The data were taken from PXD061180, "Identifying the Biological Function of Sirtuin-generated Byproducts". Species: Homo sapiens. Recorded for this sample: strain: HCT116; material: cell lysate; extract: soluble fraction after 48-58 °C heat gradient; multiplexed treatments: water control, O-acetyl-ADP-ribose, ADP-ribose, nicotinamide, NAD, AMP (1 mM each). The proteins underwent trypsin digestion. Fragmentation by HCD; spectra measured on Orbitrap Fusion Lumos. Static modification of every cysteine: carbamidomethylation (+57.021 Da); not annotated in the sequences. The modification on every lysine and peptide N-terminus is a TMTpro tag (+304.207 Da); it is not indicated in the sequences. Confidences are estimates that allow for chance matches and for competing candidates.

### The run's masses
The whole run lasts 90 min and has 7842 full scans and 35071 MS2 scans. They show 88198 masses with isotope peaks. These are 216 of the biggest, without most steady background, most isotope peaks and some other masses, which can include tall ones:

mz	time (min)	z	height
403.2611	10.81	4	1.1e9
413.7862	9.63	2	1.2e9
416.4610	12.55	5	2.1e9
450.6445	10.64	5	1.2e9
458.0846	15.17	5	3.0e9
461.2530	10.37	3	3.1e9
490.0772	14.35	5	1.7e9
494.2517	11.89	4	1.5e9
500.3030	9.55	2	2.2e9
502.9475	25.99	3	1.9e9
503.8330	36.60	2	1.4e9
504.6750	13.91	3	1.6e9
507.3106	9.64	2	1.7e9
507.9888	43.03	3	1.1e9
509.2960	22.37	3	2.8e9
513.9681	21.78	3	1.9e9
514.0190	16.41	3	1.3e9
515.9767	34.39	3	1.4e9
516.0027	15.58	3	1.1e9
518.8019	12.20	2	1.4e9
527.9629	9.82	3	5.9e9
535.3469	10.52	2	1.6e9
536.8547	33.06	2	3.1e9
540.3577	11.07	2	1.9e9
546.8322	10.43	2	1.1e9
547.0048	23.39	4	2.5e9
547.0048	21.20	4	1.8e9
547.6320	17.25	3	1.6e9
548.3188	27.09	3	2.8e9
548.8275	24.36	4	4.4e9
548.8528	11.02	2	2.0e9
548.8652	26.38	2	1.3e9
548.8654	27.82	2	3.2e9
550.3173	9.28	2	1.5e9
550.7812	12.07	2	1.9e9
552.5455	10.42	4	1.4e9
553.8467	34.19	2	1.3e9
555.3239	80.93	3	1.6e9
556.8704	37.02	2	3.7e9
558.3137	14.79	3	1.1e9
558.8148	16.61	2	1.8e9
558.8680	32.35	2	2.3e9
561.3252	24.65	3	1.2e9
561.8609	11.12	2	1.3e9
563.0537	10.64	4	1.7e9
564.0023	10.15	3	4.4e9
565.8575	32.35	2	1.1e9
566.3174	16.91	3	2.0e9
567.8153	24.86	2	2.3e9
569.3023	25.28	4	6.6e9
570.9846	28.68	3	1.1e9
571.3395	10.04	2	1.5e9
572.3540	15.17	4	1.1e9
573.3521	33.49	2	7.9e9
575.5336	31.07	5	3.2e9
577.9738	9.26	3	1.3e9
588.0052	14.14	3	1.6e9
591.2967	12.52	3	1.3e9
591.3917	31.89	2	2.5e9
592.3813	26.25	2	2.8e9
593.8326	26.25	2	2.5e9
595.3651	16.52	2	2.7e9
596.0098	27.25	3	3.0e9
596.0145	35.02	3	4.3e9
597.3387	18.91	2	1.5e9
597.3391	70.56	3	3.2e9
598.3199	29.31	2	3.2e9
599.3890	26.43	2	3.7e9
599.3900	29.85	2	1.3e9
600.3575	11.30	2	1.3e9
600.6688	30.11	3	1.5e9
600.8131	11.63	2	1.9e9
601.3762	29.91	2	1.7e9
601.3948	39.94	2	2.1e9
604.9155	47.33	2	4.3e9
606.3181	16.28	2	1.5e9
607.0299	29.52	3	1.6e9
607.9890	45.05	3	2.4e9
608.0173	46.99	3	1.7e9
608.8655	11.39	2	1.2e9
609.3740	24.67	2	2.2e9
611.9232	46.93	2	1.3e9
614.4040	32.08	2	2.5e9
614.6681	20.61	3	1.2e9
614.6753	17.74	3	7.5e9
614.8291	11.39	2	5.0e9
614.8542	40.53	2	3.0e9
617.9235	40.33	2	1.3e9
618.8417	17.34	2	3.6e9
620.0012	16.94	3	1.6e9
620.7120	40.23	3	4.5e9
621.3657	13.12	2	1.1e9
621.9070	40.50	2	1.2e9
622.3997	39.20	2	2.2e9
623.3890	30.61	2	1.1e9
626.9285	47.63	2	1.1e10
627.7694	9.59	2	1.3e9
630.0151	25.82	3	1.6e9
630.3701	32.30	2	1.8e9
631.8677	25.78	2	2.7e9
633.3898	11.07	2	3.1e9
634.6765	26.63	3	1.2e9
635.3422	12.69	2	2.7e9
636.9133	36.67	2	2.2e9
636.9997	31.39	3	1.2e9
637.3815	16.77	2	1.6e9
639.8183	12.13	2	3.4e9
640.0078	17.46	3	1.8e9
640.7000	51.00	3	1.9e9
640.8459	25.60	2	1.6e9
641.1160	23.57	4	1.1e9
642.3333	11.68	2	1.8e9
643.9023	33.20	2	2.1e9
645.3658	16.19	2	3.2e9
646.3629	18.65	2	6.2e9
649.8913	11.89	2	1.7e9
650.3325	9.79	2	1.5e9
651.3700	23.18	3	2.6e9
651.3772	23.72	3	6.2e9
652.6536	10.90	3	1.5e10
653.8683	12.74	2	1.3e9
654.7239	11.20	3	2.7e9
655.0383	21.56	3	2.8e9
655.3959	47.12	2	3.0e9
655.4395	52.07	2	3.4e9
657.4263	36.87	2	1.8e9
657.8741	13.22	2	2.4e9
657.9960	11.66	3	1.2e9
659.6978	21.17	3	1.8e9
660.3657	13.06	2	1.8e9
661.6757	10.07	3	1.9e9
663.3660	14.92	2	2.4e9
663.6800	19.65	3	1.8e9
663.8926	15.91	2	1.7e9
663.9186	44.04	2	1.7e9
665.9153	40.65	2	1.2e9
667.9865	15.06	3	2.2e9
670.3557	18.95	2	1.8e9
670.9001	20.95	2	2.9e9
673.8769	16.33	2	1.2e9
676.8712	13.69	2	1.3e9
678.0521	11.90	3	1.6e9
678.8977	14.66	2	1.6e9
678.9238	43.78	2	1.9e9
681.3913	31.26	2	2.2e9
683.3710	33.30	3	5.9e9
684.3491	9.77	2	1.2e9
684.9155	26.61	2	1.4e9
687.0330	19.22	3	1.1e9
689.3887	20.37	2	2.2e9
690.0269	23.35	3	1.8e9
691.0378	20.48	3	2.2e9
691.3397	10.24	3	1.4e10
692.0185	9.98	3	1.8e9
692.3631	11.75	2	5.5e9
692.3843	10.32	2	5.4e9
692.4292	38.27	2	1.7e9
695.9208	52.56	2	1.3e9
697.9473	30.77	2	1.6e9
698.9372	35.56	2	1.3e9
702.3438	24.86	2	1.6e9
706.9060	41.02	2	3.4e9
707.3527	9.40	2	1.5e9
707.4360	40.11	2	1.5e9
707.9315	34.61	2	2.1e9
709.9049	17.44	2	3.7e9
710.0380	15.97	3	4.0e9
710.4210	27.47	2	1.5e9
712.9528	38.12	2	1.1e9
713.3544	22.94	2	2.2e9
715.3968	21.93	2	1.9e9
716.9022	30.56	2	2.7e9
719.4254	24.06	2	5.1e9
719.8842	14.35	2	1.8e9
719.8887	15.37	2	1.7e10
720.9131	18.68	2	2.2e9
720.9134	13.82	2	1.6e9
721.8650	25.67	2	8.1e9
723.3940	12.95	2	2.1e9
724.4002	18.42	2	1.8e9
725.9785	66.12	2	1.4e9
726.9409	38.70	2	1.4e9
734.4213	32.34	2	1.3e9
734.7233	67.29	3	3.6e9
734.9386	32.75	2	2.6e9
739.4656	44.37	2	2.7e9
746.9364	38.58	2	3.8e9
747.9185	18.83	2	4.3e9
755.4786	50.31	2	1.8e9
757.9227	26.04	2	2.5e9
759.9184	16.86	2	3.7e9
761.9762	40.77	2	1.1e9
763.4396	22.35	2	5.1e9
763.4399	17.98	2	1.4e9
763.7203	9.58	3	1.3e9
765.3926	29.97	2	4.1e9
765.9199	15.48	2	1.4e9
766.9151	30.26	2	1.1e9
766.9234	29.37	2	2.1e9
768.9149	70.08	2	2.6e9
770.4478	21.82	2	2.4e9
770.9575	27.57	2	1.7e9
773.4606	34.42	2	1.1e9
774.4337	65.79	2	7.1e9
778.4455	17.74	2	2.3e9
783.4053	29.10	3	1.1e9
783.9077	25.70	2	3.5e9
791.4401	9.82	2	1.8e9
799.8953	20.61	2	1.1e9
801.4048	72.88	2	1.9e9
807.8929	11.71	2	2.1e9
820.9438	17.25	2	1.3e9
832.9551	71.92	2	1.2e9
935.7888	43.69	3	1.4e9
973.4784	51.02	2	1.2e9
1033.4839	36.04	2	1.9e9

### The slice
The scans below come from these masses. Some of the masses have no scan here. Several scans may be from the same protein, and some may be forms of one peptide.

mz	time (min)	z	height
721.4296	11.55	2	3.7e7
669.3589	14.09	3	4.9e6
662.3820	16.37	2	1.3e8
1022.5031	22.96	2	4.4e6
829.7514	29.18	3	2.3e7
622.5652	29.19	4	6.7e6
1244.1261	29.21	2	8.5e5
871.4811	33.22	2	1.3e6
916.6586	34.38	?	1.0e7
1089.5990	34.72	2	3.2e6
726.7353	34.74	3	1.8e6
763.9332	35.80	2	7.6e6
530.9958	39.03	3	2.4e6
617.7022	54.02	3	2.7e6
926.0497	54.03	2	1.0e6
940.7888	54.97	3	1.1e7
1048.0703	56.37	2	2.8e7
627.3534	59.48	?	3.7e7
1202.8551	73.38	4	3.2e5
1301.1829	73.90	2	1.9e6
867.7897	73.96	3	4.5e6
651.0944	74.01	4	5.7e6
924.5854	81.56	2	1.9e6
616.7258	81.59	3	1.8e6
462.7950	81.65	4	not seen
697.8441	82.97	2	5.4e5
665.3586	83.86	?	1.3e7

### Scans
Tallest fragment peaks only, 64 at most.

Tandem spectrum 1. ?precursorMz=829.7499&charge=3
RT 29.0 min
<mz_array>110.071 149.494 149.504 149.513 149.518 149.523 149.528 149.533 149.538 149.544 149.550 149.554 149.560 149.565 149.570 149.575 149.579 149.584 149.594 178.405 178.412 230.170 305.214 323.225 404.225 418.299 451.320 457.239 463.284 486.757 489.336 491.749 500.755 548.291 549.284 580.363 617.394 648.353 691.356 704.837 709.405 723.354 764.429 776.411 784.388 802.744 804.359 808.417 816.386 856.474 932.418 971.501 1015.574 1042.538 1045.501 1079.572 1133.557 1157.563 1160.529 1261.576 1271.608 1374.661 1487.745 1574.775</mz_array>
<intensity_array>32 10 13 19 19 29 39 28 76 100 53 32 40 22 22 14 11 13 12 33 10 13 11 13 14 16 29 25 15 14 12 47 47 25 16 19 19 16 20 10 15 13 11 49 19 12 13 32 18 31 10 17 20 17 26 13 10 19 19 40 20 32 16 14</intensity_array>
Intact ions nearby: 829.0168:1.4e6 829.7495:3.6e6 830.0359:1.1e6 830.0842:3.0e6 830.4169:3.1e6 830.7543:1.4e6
Peak annotations: 110.07 (imm. H), 305.21 (cleaved tag), 418.30 (b1), 451.32 (y1), 489.34 (b2), 580.36 (y2), 617.39 (b3), 704.84 (y9++), 709.41 (y3), 723.35 (b10++), 764.43 (b4), 808.42 (parent-CH4SO+++), 816.39 (b12++), 856.47 (y4), 971.50 (y5), 1015.57 (b7-CH4SO), 1042.54 (y6), 1079.57 (b7), 1157.56 (y7), 1271.61 (y8)
Peptide call: LAQM[Oxidation]ISDHNDADFEEK, probability 99%

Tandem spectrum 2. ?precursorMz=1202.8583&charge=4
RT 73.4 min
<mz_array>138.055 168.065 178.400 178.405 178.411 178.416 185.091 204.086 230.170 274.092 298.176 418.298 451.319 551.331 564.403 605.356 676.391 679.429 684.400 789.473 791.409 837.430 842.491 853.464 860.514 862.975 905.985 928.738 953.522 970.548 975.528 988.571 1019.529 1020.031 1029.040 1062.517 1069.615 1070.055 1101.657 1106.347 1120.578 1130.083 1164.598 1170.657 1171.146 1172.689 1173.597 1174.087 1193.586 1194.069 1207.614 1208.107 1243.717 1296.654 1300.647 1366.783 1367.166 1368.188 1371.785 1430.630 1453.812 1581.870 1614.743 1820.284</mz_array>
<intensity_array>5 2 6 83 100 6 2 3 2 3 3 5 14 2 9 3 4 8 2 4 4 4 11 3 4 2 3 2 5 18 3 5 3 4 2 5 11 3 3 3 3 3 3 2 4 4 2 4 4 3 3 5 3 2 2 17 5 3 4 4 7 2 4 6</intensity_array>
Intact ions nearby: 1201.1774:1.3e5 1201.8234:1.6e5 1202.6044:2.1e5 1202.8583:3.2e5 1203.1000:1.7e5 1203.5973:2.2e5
Peak annotations: 298.18 (internal PSL), 451.32 (y1), 564.40 (y2), 605.36 (b3), 676.39 (b4), 679.43 (y3), 789.47 (b5), 842.49 (y4), 853.46 (b14-H2O++), 860.51 (b6), 905.99 (b15++), 953.52 (y5-NH3), 970.55 (y5), 988.57 (b7), 1019.53 (b18-H2O++), 1020.03 (b18-NH3++), 1069.62 (y6), 1070.06 (b19-H2O++), 1101.66 (b8), 1120.58 (b20-H2O++), 1172.69 (b9), 1207.61 (b22-H2O++), 1208.11 (b22-NH3++), 1243.72 (b10), 1300.65 (b23-H2O++), 1366.78 (y9), 1367.17 (b24++), 1371.79 (b11), 1453.81 (y10), 1581.87 (y11)
Peptide call: TAQALAQLAAQHSQSGSTTTSSWDM[Oxidation]GSTTQSPSLVQYDLK at M+1, probability 95%

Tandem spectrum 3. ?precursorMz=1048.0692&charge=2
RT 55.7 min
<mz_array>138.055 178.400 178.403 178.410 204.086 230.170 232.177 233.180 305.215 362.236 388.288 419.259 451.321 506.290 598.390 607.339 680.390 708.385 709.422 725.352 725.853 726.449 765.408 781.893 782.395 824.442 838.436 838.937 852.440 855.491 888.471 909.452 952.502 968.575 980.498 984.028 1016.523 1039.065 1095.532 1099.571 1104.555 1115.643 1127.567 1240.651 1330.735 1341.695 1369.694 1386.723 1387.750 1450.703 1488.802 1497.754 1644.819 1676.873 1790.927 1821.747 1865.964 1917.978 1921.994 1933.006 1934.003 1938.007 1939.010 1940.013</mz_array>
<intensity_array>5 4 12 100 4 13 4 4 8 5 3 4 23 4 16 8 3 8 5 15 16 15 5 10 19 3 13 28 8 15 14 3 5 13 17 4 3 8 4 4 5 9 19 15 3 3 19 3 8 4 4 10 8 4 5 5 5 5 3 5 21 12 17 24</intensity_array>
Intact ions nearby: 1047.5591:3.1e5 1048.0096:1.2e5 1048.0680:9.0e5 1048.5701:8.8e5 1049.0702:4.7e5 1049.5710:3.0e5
Peak annotations: 305.22 (cleaved tag), 362.24 (b1), 419.26 (b2), 451.32 (y1), 506.29 (b3), 598.39 (y2), 607.34 (b4), 680.39 (a5), 708.39 (b5), 709.42 (y3-NH3), 726.45 (y3), 765.41 (b6), 824.44 (a7), 852.44 (b7), 855.49 (y4), 952.50 (a8), 968.58 (y5), 980.50 (b8), 1039.07 (parent-H2O++), 1099.57 (a9), 1115.64 (y6), 1127.57 (b9), 1240.65 (b10), 1330.74 (y8), 1341.70 (a11), 1369.69 (b11), 1387.75 (y9), 1488.80 (y10), 1497.75 (b12), 1644.82 (b13), 1676.87 (y12)
Peptide call: GGSTTGSQFLEQFK, probability 99%

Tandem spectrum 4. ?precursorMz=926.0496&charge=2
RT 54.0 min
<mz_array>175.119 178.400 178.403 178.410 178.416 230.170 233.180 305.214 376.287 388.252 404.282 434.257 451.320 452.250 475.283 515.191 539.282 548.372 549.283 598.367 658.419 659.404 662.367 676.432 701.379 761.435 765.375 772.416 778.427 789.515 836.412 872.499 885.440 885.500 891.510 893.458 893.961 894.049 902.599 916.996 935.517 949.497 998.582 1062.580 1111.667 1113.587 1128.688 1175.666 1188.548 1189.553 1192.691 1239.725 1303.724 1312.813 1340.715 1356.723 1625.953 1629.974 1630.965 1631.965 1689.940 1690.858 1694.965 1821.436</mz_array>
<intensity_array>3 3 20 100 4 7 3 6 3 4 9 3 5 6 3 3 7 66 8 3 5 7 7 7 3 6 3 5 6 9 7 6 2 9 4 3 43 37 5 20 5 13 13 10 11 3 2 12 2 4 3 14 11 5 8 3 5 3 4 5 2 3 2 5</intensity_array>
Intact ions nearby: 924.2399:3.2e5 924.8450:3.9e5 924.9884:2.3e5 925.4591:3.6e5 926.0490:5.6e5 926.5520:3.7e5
Peak annotations: 305.21 (cleaved tag), 451.32 (y1), 452.25 (b1), 475.28 (b2-CH4SO), 539.28 (b2), 548.37 (y2), 658.42 (y3-H2O), 659.40 (y3-NH3), 676.43 (y3), 701.38 (b4-CH4SO), 765.38 (b4), 772.42 (b5-CH4SO), 789.52 (y4), 836.41 (b5), 885.50 (b6-CH4SO), 894.05 (parent-CH4SO++), 902.60 (y5), 949.50 (b6), 998.58 (b7-CH4SO), 1062.58 (b7), 1111.67 (b8-CH4SO), 1175.67 (b8), 1239.73 (b9-CH4SO), 1303.72 (b9), 1312.81 (y9)
Peptide call: M[Oxidation]SPEALILQPK, probability 99%

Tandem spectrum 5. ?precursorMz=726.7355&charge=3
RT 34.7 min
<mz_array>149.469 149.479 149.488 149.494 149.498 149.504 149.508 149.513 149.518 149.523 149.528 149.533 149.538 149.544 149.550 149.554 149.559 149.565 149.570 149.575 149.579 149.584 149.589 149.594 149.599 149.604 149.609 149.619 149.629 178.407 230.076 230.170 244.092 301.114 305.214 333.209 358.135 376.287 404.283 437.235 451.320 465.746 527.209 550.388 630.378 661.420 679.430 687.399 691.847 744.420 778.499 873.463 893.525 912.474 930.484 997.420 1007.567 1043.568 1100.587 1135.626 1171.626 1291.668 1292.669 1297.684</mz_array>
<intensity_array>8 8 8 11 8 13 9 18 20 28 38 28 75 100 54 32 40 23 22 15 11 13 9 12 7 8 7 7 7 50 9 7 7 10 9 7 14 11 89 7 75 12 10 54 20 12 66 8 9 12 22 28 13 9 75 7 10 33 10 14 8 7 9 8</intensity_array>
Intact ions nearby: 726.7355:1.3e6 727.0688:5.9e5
Peak annotations: 230.08 (internal ND), 244.09 (internal EGG), 301.11 (internal AND), 305.21 (cleaved tag), 358.14 (internal GAND), 376.29 (a1), 404.28 (b1), 451.32 (y1), 527.21 (internal PEGGEG), 550.39 (y2), 630.38 (b3), 661.42 (y3-H2O), 679.43 (y3), 687.40 (b4), 744.42 (b5), 778.50 (y4), 873.46 (b6), 893.53 (y5), 912.47 (b7-H2O), 930.48 (b7), 1007.57 (y6), 1043.57 (b8), 1100.59 (b9), 1135.63 (y8), 1171.63 (b10)
Peptide call: VPEGGEGIGANDVEVK, probability 99%

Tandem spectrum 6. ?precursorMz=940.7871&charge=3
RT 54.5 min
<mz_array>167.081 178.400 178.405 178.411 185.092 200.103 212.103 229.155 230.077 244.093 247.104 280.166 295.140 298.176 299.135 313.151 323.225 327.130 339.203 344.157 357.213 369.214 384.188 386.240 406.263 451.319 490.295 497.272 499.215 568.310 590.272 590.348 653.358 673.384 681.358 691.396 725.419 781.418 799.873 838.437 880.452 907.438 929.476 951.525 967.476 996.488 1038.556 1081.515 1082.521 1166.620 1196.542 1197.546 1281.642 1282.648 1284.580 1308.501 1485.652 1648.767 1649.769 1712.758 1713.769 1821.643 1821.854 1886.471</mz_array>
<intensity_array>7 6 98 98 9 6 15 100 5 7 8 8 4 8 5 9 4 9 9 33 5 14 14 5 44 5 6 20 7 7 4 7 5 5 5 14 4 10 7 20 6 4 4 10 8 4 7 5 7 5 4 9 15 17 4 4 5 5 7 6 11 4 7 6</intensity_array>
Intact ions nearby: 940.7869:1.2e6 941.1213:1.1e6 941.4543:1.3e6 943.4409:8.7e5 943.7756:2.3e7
Peak annotations: 229.16 (y2), 280.17 (internal PSL-H2O), 295.14 (internal PSQ-H2O), 298.18 (internal PSL), 313.15 (internal PSQ), 339.20 (y3-H2O), 357.21 (y3), 369.21 (internal APSL), 384.19 (internal PSQA), 406.26 (b1), 497.27 (internal PSLAQ), 590.35 (b3), 673.38 (b4-H2O), 691.40 (b4), 725.42 (y7), 838.44 (b5), 967.48 (b6), 1081.52 (b7), 1196.54 (b8), 1648.77 (b13-CH4SO), 1649.77 (b13-CH4SO isotope), 1712.76 (b13), 1713.77 (b13 isotope)
Peptide call: TPSTM[Oxidation]ENDSSNLDPSQAPSLAQPL, probability 90%

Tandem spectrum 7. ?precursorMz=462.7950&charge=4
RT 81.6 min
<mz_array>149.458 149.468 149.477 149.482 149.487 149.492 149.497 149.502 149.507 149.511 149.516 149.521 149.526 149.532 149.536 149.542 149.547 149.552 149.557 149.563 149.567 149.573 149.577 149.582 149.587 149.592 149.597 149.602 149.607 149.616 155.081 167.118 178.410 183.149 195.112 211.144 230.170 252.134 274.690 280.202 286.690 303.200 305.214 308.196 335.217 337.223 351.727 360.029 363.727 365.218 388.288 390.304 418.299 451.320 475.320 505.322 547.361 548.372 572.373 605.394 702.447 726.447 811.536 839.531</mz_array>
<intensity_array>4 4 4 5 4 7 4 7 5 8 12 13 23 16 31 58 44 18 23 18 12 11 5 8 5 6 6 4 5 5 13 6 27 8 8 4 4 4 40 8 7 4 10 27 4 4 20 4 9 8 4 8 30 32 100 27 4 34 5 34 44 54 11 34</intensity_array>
Peak annotations: 155.08 (internal GP), 167.12 (internal PP-CO), 183.15 (internal LP-CO), 195.11 (internal PP), 211.14 (internal LP), 252.13 (internal GPP), 274.69 (y2++), 303.20 (y3++), 305.21 (cleaved tag), 308.20 (internal LPP), 351.73 (y4++), 365.22 (internal PPGL), 390.30 (a1), 418.30 (b1), 451.32 (y1), 475.32 (b2), 505.32 (y7++), 548.37 (y2), 572.37 (b3), 605.39 (y3), 702.45 (y4), 726.45 (b5), 811.54 (a6), 839.53 (b6)
Peptide call: LGPPGLPPLPGPK, probability 99%

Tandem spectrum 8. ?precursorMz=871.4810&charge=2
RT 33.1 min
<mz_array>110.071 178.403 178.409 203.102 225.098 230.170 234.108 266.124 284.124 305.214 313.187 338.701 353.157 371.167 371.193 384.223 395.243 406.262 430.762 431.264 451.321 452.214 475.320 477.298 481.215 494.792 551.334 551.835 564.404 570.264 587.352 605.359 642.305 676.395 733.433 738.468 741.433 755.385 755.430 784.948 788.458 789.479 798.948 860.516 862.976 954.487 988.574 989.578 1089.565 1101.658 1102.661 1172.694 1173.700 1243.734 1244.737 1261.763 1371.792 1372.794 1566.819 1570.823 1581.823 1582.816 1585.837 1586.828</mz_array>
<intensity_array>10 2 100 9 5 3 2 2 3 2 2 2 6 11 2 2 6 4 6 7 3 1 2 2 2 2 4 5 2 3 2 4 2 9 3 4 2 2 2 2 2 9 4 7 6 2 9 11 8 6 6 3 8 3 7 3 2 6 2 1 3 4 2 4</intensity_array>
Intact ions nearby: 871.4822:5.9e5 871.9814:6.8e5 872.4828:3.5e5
Peak annotations: 110.07 (imm. H), 234.11 (y2), 305.21 (cleaved tag), 313.19 (internal QAL), 353.16 (y3-H2O), 371.17 (y3), 384.22 (internal AQAL), 406.26 (b1), 477.30 (b2), 481.22 (y4-H2O), 570.26 (y5), 587.35 (b3-H2O), 605.36 (b3), 676.40 (b4), 789.48 (b5), 860.52 (b6), 988.57 (b7), 1101.66 (b8), 1102.66 (b8 isotope), 1172.69 (b9), 1243.73 (b10), 1371.79 (b11)
Peptide call: TAQALAQLAAQHSQ, probability 99%

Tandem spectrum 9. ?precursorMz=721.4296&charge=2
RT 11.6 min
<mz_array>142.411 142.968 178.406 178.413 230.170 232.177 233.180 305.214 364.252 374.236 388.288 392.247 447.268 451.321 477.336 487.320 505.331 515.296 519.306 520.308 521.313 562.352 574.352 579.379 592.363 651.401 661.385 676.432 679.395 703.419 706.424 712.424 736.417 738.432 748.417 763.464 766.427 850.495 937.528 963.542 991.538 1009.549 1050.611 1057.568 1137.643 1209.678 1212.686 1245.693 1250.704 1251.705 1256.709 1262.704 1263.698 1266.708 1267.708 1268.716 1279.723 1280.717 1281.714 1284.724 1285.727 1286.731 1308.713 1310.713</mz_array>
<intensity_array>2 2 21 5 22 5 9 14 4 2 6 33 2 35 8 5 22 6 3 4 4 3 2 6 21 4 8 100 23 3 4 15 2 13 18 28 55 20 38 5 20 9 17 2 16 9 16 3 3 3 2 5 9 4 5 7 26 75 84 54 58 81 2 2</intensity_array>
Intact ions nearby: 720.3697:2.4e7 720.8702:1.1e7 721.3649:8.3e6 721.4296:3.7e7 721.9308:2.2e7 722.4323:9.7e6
Peak annotations: 305.21 (cleaved tag), 364.25 (a1), 392.25 (b1), 451.32 (y1), 477.34 (a2), 487.32 (b2-H2O), 505.33 (b2), 562.35 (y2-NH3), 574.35 (b3-H2O), 579.38 (y2), 592.36 (b3), 651.40 (a4), 661.39 (b4-H2O), 676.43 (y3), 679.40 (b4), 712.42 (parent-H2O++), 738.43 (a5), 748.42 (b5-H2O), 763.46 (y4), 766.43 (b5), 850.50 (y5), 937.53 (y6), 963.54 (a7), 991.54 (b7), 1050.61 (y7)
Peptide call: SISSSPQK, probability 99%

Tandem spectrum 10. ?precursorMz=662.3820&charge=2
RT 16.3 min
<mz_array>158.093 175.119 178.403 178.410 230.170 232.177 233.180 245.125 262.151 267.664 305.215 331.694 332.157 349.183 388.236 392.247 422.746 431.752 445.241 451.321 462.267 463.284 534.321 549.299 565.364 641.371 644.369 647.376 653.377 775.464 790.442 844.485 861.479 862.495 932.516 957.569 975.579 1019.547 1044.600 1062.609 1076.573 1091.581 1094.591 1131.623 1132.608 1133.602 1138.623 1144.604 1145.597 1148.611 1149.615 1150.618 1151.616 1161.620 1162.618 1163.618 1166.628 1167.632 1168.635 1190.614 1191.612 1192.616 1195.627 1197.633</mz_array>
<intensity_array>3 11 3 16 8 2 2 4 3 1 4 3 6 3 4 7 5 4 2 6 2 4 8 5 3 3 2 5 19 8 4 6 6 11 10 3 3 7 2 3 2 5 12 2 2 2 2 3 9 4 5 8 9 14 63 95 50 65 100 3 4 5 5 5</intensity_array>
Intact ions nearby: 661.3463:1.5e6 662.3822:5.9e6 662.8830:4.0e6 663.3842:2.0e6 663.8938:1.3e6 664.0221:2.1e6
Peak annotations: 158.09 (y1-NH3), 175.12 (y1), 245.13 (y2-NH3), 262.15 (y2), 305.22 (cleaved tag), 331.69 (y6++), 332.16 (y3-NH3), 349.18 (y3), 392.25 (b1), 445.24 (y4-NH3), 462.27 (y4), 463.28 (b2), 534.32 (b3), 549.30 (y5), 644.37 (b4-H2O), 653.38 (parent-H2O++), 775.46 (b5), 790.44 (y7), 844.49 (b6-H2O), 861.48 (y8), 862.50 (b6), 932.52 (y9), 957.57 (b7-H2O), 975.58 (b7), 1044.60 (b8-H2O), 1062.61 (b8), 1131.62 (b9-H2O), 1132.61 (b9-NH3), 1133.60 (b9-NH3 isotope)
Peptide call: SAAQLSLSSR, probability 99%

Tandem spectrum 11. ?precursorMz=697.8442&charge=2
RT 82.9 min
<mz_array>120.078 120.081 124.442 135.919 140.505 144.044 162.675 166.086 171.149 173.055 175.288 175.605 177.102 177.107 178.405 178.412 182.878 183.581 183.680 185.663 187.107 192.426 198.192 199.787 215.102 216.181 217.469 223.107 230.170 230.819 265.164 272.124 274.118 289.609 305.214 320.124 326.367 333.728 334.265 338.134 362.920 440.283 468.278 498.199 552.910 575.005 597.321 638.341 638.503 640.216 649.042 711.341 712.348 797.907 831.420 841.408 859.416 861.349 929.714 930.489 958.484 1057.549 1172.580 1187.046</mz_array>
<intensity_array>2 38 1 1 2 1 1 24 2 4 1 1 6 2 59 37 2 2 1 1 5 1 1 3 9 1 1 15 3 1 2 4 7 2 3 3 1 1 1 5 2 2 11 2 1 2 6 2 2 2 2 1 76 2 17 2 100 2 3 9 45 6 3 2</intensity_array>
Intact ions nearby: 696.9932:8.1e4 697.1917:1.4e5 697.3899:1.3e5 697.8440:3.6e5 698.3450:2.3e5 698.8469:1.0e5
Peak annotations: 120.08 (imm. F), 166.09 (y1), 173.06 (internal DG), 187.11 (internal VD-CO), 215.10 (internal VD), 223.11 (y2), 272.12 (internal VDG), 305.21 (cleaved tag), 320.12 (y3-H2O), 338.13 (y3), 440.28 (a1), 468.28 (b1), 597.32 (b2), 712.35 (b3), 831.42 (a4), 841.41 (b4-H2O), 859.42 (b4), 930.49 (a5), 958.48 (b5), 1057.55 (b6), 1172.58 (b7)
Peptide call: YEDFVVDGF, probability 99%

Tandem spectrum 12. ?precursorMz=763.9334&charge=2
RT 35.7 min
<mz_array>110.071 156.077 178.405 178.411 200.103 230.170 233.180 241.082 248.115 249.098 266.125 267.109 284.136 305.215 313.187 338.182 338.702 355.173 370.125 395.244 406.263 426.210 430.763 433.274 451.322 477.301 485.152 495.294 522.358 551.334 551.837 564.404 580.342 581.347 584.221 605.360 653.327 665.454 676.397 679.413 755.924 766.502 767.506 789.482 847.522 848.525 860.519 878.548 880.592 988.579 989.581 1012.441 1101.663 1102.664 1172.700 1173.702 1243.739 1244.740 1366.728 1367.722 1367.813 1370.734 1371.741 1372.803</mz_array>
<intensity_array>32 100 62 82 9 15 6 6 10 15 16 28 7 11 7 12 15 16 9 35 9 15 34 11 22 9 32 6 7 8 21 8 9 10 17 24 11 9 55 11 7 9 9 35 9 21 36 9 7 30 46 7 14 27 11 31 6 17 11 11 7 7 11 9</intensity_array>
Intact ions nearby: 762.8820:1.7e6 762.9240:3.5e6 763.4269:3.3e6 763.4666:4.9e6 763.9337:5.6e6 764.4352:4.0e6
Relative to scan 8, the neutral mass is about 215.10 Da lighter. Shared peaks include that scan's b3, b4, b5, b6, b7, b8, b9 and b10. Shifted by that mass: scan 8's y3 to 156.08 (y1 here), y5 to 355.17 (y3 here).
Peak annotations: 110.07 (imm. H), 156.08 (y1), 266.13 (y2-H2O), 267.11 (y2-NH3), 284.14 (y2), 305.22 (cleaved tag), 313.19 (internal QAL), 355.17 (y3), 406.26 (b1), 426.21 (y4), 477.30 (b2), 605.36 (b3), 676.40 (b4), 789.48 (b5), 860.52 (b6), 988.58 (b7), 1101.66 (b8), 1172.70 (b9), 1243.74 (b10)
Peptide call: TAQALAQLAAQH, probability 99%

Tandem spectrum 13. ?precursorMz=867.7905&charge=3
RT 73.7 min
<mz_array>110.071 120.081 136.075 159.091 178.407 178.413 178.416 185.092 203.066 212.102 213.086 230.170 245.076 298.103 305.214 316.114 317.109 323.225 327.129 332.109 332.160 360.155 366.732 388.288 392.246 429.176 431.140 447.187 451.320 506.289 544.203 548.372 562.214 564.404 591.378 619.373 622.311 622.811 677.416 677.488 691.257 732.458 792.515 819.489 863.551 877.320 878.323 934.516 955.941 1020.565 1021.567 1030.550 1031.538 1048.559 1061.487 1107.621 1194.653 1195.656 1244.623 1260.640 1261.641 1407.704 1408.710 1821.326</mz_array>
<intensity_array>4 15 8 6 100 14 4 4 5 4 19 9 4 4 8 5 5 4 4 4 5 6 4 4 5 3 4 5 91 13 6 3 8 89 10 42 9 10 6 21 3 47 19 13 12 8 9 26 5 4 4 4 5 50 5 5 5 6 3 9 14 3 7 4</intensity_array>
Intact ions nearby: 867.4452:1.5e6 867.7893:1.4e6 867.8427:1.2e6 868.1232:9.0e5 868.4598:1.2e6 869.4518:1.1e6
Peak annotations: 120.08 (imm. F), 185.09 (internal PD-CO), 203.07 (internal SD), 212.10 (internal NP), 213.09 (internal PD), 245.08 (internal DE), 298.10 (internal DEA-H2O), 305.21 (cleaved tag), 316.11 (internal DEA), 317.11 (internal SDN), 327.13 (internal DNP), 332.11 (internal SDE), 360.16 (internal PDF), 392.25 (b1), 431.14 (internal DEAD), 447.19 (internal PDFS), 451.32 (y1), 506.29 (b2), 562.21 (internal PDFSD), 564.40 (y2), 591.38 (a3), 619.37 (b3), 677.49 (y3), 691.26 (internal PDFSDE), 732.46 (b4), 792.52 (y4), 819.49 (b5), 863.55 (y5), 934.52 (b6), 1020.57 (a7), 1021.57 (a7 isotope), 1030.55 (b7-H2O), 1031.54 (b7-NH3), 1048.56 (b7), 1107.62 (y7), 1194.65 (y8), 1195.66 (y8 isotope), 1260.64 (b9), 1407.70 (b10)
Peptide call: SNILSDNPDFSDEADIIK, probability 99%

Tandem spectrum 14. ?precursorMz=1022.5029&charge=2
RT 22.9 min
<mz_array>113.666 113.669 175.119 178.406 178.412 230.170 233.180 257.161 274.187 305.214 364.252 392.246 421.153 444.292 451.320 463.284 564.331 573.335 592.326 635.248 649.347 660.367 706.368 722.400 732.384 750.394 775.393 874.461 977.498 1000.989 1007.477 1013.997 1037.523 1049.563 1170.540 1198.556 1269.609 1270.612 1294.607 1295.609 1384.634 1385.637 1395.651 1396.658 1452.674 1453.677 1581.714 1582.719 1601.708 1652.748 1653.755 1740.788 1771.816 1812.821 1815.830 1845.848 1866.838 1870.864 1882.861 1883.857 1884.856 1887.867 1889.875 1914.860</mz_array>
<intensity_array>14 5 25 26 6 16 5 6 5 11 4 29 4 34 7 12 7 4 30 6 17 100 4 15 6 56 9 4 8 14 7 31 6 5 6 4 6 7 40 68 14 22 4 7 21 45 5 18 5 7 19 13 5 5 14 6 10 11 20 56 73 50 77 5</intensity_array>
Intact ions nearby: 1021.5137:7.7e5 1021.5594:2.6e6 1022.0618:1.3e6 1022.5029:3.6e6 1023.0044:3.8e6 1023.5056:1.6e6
Peak annotations: 175.12 (y1), 257.16 (y2-NH3), 274.19 (y2), 305.21 (cleaved tag), 364.25 (a1), 392.25 (b1), 421.15 (internal PCY), 444.29 (y4), 463.28 (b2), 564.33 (a3), 573.34 (y5), 592.33 (b3), 635.25 (internal PCYVD), 649.35 (b4), 660.37 (y6), 722.40 (a5), 732.38 (b5-H2O), 750.39 (b5), 775.39 (y7), 874.46 (y8), 1007.48 (b7), 1014.00 (parent-NH3++), 1037.52 (y9), 1170.54 (b8), 1269.61 (b9), 1270.61 (b9 isotope), 1294.61 (y11), 1384.63 (b10), 1385.64 (b10 isotope), 1395.65 (y12), 1452.67 (y13), 1581.71 (y14), 1652.75 (y15)
Peptide call: SAEGTPCYVDSEGIVR, probability 99%

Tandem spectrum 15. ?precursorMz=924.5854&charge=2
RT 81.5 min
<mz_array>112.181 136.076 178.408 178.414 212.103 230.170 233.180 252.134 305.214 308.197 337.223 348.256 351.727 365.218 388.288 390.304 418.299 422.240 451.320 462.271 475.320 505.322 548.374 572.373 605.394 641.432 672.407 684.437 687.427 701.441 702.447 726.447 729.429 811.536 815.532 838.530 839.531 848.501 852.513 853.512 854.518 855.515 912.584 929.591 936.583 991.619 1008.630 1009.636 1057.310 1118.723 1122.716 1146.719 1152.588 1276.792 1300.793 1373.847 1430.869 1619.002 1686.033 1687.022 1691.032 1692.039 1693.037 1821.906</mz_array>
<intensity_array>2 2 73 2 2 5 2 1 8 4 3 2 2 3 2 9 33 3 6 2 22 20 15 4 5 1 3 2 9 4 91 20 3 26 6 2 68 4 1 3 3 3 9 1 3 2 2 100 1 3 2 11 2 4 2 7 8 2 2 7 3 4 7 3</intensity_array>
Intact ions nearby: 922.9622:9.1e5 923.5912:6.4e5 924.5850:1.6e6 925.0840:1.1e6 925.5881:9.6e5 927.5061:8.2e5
Same neutral mass as scan 7, in a different charge state and at about the same time. The peaks in common include that scan's b3, b5, b6, y1, y2, y3, y4 and y7++.
Peak annotations: 252.13 (internal GPP), 305.21 (cleaved tag), 308.20 (internal LPP), 365.22 (internal PPGL), 390.30 (a1), 418.30 (b1), 451.32 (y1), 462.27 (internal PPGLP), 475.32 (b2), 505.32 (y7++), 548.37 (y2), 572.37 (b3), 605.39 (y3), 684.44 (y4-H2O), 687.43 (y11++), 702.45 (y4), 726.45 (b5), 811.54 (a6), 815.53 (y5), 839.53 (b6), 912.58 (y6), 936.58 (b7), 1009.64 (y7), 1118.72 (a9), 1122.72 (y8), 1146.72 (b9), 1276.79 (y10), 1300.79 (b11), 1373.85 (y11), 1430.87 (y12)
Peptide call: LGPPGLPPLPGPK, probability 99%

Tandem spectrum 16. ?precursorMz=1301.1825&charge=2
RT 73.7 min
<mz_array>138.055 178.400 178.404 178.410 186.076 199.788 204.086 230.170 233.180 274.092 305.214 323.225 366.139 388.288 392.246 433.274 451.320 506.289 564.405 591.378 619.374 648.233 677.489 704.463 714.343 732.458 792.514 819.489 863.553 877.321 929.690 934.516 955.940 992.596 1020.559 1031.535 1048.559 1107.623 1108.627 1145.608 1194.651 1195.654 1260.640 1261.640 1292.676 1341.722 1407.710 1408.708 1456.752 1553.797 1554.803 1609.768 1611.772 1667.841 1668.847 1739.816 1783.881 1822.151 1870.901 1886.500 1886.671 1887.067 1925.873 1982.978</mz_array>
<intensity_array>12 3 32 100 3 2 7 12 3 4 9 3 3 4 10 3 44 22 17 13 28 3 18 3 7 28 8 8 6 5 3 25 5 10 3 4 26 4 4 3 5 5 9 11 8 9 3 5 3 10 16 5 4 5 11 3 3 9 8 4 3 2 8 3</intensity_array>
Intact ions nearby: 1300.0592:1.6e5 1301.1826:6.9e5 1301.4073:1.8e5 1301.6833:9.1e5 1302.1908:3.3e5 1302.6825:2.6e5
Same neutral mass as scan 13, at another charge and at about the same time. Shared peaks include scan 13's b10, y1, y2, y3, y4, y5, y7 and y8.
Peak annotations: 305.21 (cleaved tag), 392.25 (b1), 451.32 (y1), 506.29 (b2), 564.41 (y2), 591.38 (a3), 619.37 (b3), 677.49 (y3), 704.46 (a4), 732.46 (b4), 792.51 (y4), 819.49 (b5), 863.55 (y5), 934.52 (b6), 992.60 (y6), 1020.56 (a7), 1031.54 (b7-NH3), 1048.56 (b7), 1107.62 (y7), 1108.63 (y7 isotope), 1145.61 (b8), 1194.65 (y8), 1195.65 (y8 isotope), 1260.64 (b9), 1261.64 (b9 isotope), 1292.68 (parent-NH3++), 1341.72 (y9), 1407.71 (b10), 1456.75 (y10), 1553.80 (y11), 1554.80 (y11 isotope), 1609.77 (b12), 1667.84 (y12), 1982.98 (y15)
Peptide call: SNILSDNPDFSDEADIIK, probability 99%

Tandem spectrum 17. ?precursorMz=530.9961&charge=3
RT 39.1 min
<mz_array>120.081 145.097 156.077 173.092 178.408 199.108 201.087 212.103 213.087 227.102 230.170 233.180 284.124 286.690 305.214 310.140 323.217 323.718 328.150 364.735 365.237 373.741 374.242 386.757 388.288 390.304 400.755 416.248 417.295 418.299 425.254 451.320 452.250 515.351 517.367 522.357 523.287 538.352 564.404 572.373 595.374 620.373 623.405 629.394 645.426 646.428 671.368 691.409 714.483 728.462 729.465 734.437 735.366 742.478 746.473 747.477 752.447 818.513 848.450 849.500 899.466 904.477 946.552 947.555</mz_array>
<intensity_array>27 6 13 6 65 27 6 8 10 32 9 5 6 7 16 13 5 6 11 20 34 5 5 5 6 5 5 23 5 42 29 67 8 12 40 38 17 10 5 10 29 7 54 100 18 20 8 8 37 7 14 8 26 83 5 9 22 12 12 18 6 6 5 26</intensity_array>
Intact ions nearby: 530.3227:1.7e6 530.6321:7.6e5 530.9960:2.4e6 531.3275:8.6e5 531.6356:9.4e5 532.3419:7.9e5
Peak annotations: 305.21 (cleaved tag), 310.14 (internal PET-H2O), 328.15 (internal PET), 416.25 (y5-H2O++), 425.25 (y5++), 451.32 (y1), 515.35 (b2), 522.36 (y2), 572.37 (b3), 623.41 (y3), 629.39 (b4), 714.48 (a5), 734.44 (y4-H2O), 742.48 (b5), 752.45 (y4), 849.50 (y5)
Peptide call: PLGGLPETAK, probability 98%

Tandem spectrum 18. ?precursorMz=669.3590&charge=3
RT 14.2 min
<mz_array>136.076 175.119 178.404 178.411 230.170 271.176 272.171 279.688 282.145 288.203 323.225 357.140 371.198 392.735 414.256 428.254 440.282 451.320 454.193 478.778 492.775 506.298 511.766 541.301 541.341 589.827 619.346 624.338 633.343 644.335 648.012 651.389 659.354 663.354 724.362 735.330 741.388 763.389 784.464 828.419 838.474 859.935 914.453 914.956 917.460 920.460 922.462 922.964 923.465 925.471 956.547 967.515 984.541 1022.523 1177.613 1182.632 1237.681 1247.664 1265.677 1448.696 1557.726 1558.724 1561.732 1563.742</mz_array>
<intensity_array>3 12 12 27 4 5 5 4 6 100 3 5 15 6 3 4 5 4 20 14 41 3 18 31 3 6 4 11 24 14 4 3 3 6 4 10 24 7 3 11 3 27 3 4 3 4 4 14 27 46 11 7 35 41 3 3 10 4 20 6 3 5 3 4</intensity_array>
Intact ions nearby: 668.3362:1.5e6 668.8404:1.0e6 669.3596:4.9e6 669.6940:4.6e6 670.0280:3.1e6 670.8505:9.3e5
Peak annotations: 175.12 (y1), 271.18 (y2-NH3), 279.69 (b2++), 282.15 (internal PPS), 288.20 (y2), 357.14 (internal PSGD), 371.20 (y7++), 392.74 (b4++), 428.25 (b5++), 454.19 (internal PPSGD), 492.78 (b6++), 511.77 (y10++), 541.30 (b7++), 541.34 (b2-NH3), 589.83 (b8++), 624.34 (b9-H2O++), 633.34 (b9++), 644.34 (y6), 663.35 (parent-H2O+++), 724.36 (y7-NH3), 741.39 (y7), 784.46 (b4), 828.42 (y8), 838.47 (b5-NH3), 859.94 (b14++), 925.47 (y9), 956.55 (a6), 967.52 (b6-NH3), 984.54 (b6), 1022.52 (y10), 1237.68 (a9), 1247.66 (b9-H2O), 1265.68 (b9), 1448.70 (y14)
Peptide call: PRPEAEPPSPPSGDLR, probability 99%

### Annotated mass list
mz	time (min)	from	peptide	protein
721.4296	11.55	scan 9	SISSSPQK	UBAP2L
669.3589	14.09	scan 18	PRPEAEPPSPPSGDLR	TBC1D22A
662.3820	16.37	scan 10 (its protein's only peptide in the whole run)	SAAQLSLSSR	PTGES2 (rests on one peptide)
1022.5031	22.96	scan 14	SAEGTPCYVDSEGIVR	WDHD1
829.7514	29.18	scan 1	LAQM[Oxidation]ISDHNDADFEEK	UBAP2L
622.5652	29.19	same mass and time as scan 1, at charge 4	LAQM[Oxidation]ISDHNDADFEEK	UBAP2L
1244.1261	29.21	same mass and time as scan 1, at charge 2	LAQM[Oxidation]ISDHNDADFEEK	UBAP2L
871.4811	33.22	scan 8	TAQALAQLAAQHSQ	UBAP2L
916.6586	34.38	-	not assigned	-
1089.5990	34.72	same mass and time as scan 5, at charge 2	VPEGGEGIGANDVEVK	DST
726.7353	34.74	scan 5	VPEGGEGIGANDVEVK	DST
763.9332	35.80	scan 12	TAQALAQLAAQH	UBAP2L
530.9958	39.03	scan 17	PLGGLPETAK	DST
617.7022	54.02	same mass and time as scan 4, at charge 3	M[Oxidation]SPEALILQPK	TBC1D22A
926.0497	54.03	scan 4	M[Oxidation]SPEALILQPK	TBC1D22A
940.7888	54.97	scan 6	TPSTM[Oxidation]ENDSSNLDPSQAPSLAQPL	UBAP2L
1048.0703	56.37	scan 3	GGSTTGSQFLEQFK	UBAP2L
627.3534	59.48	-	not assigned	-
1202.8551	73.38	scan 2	TAQALAQLAAQHSQSGSTTTSSWDM[Oxidation]GSTTQSPSLVQYDLK at M+1	UBAP2L
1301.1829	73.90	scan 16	SNILSDNPDFSDEADIIK	WDHD1
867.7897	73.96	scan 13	SNILSDNPDFSDEADIIK	WDHD1
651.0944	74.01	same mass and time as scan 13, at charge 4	SNILSDNPDFSDEADIIK	WDHD1
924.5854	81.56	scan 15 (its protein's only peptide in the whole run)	LGPPGLPPLPGPK	SF1 (rests on one peptide)
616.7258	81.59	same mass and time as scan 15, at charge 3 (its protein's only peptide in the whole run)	LGPPGLPPLPGPK	SF1 (rests on one peptide)
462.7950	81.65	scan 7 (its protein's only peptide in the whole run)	LGPPGLPPLPGPK	SF1 (rests on one peptide)
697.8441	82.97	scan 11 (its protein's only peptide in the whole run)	YEDFVVDGF	PDXDC1 (or a close relative) (rests on one peptide)
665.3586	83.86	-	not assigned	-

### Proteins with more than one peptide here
- Scans 1, 2, 3, 6, 8, 9 and 12: 7 peptides of Ubiquitin-associated protein 2-like (UBAP2L, Q14157). These scans cover residues 38-53, 291-314, 354-407 and 605-612 of its 1087 residues.
- Scans 4 and 18: 2 peptides of TBC1 domain family member 22A (TBC1D22A, Q8WUA7). These scans cover residues 124-139 and 287-297 of its 517 residues.
- Scans 5 and 17: 2 peptides of Dystonin (DST, Q03001). These scans cover residues 257-272 and 6514-6523 of its 7570 residues.
- Scans 13, 14 and 16: 2 peptides of WD repeat and HMG-box DNA-binding protein 1 (WDHD1, O75717). These scans cover residues 633-648 and 1031-1048 of its 1129 residues.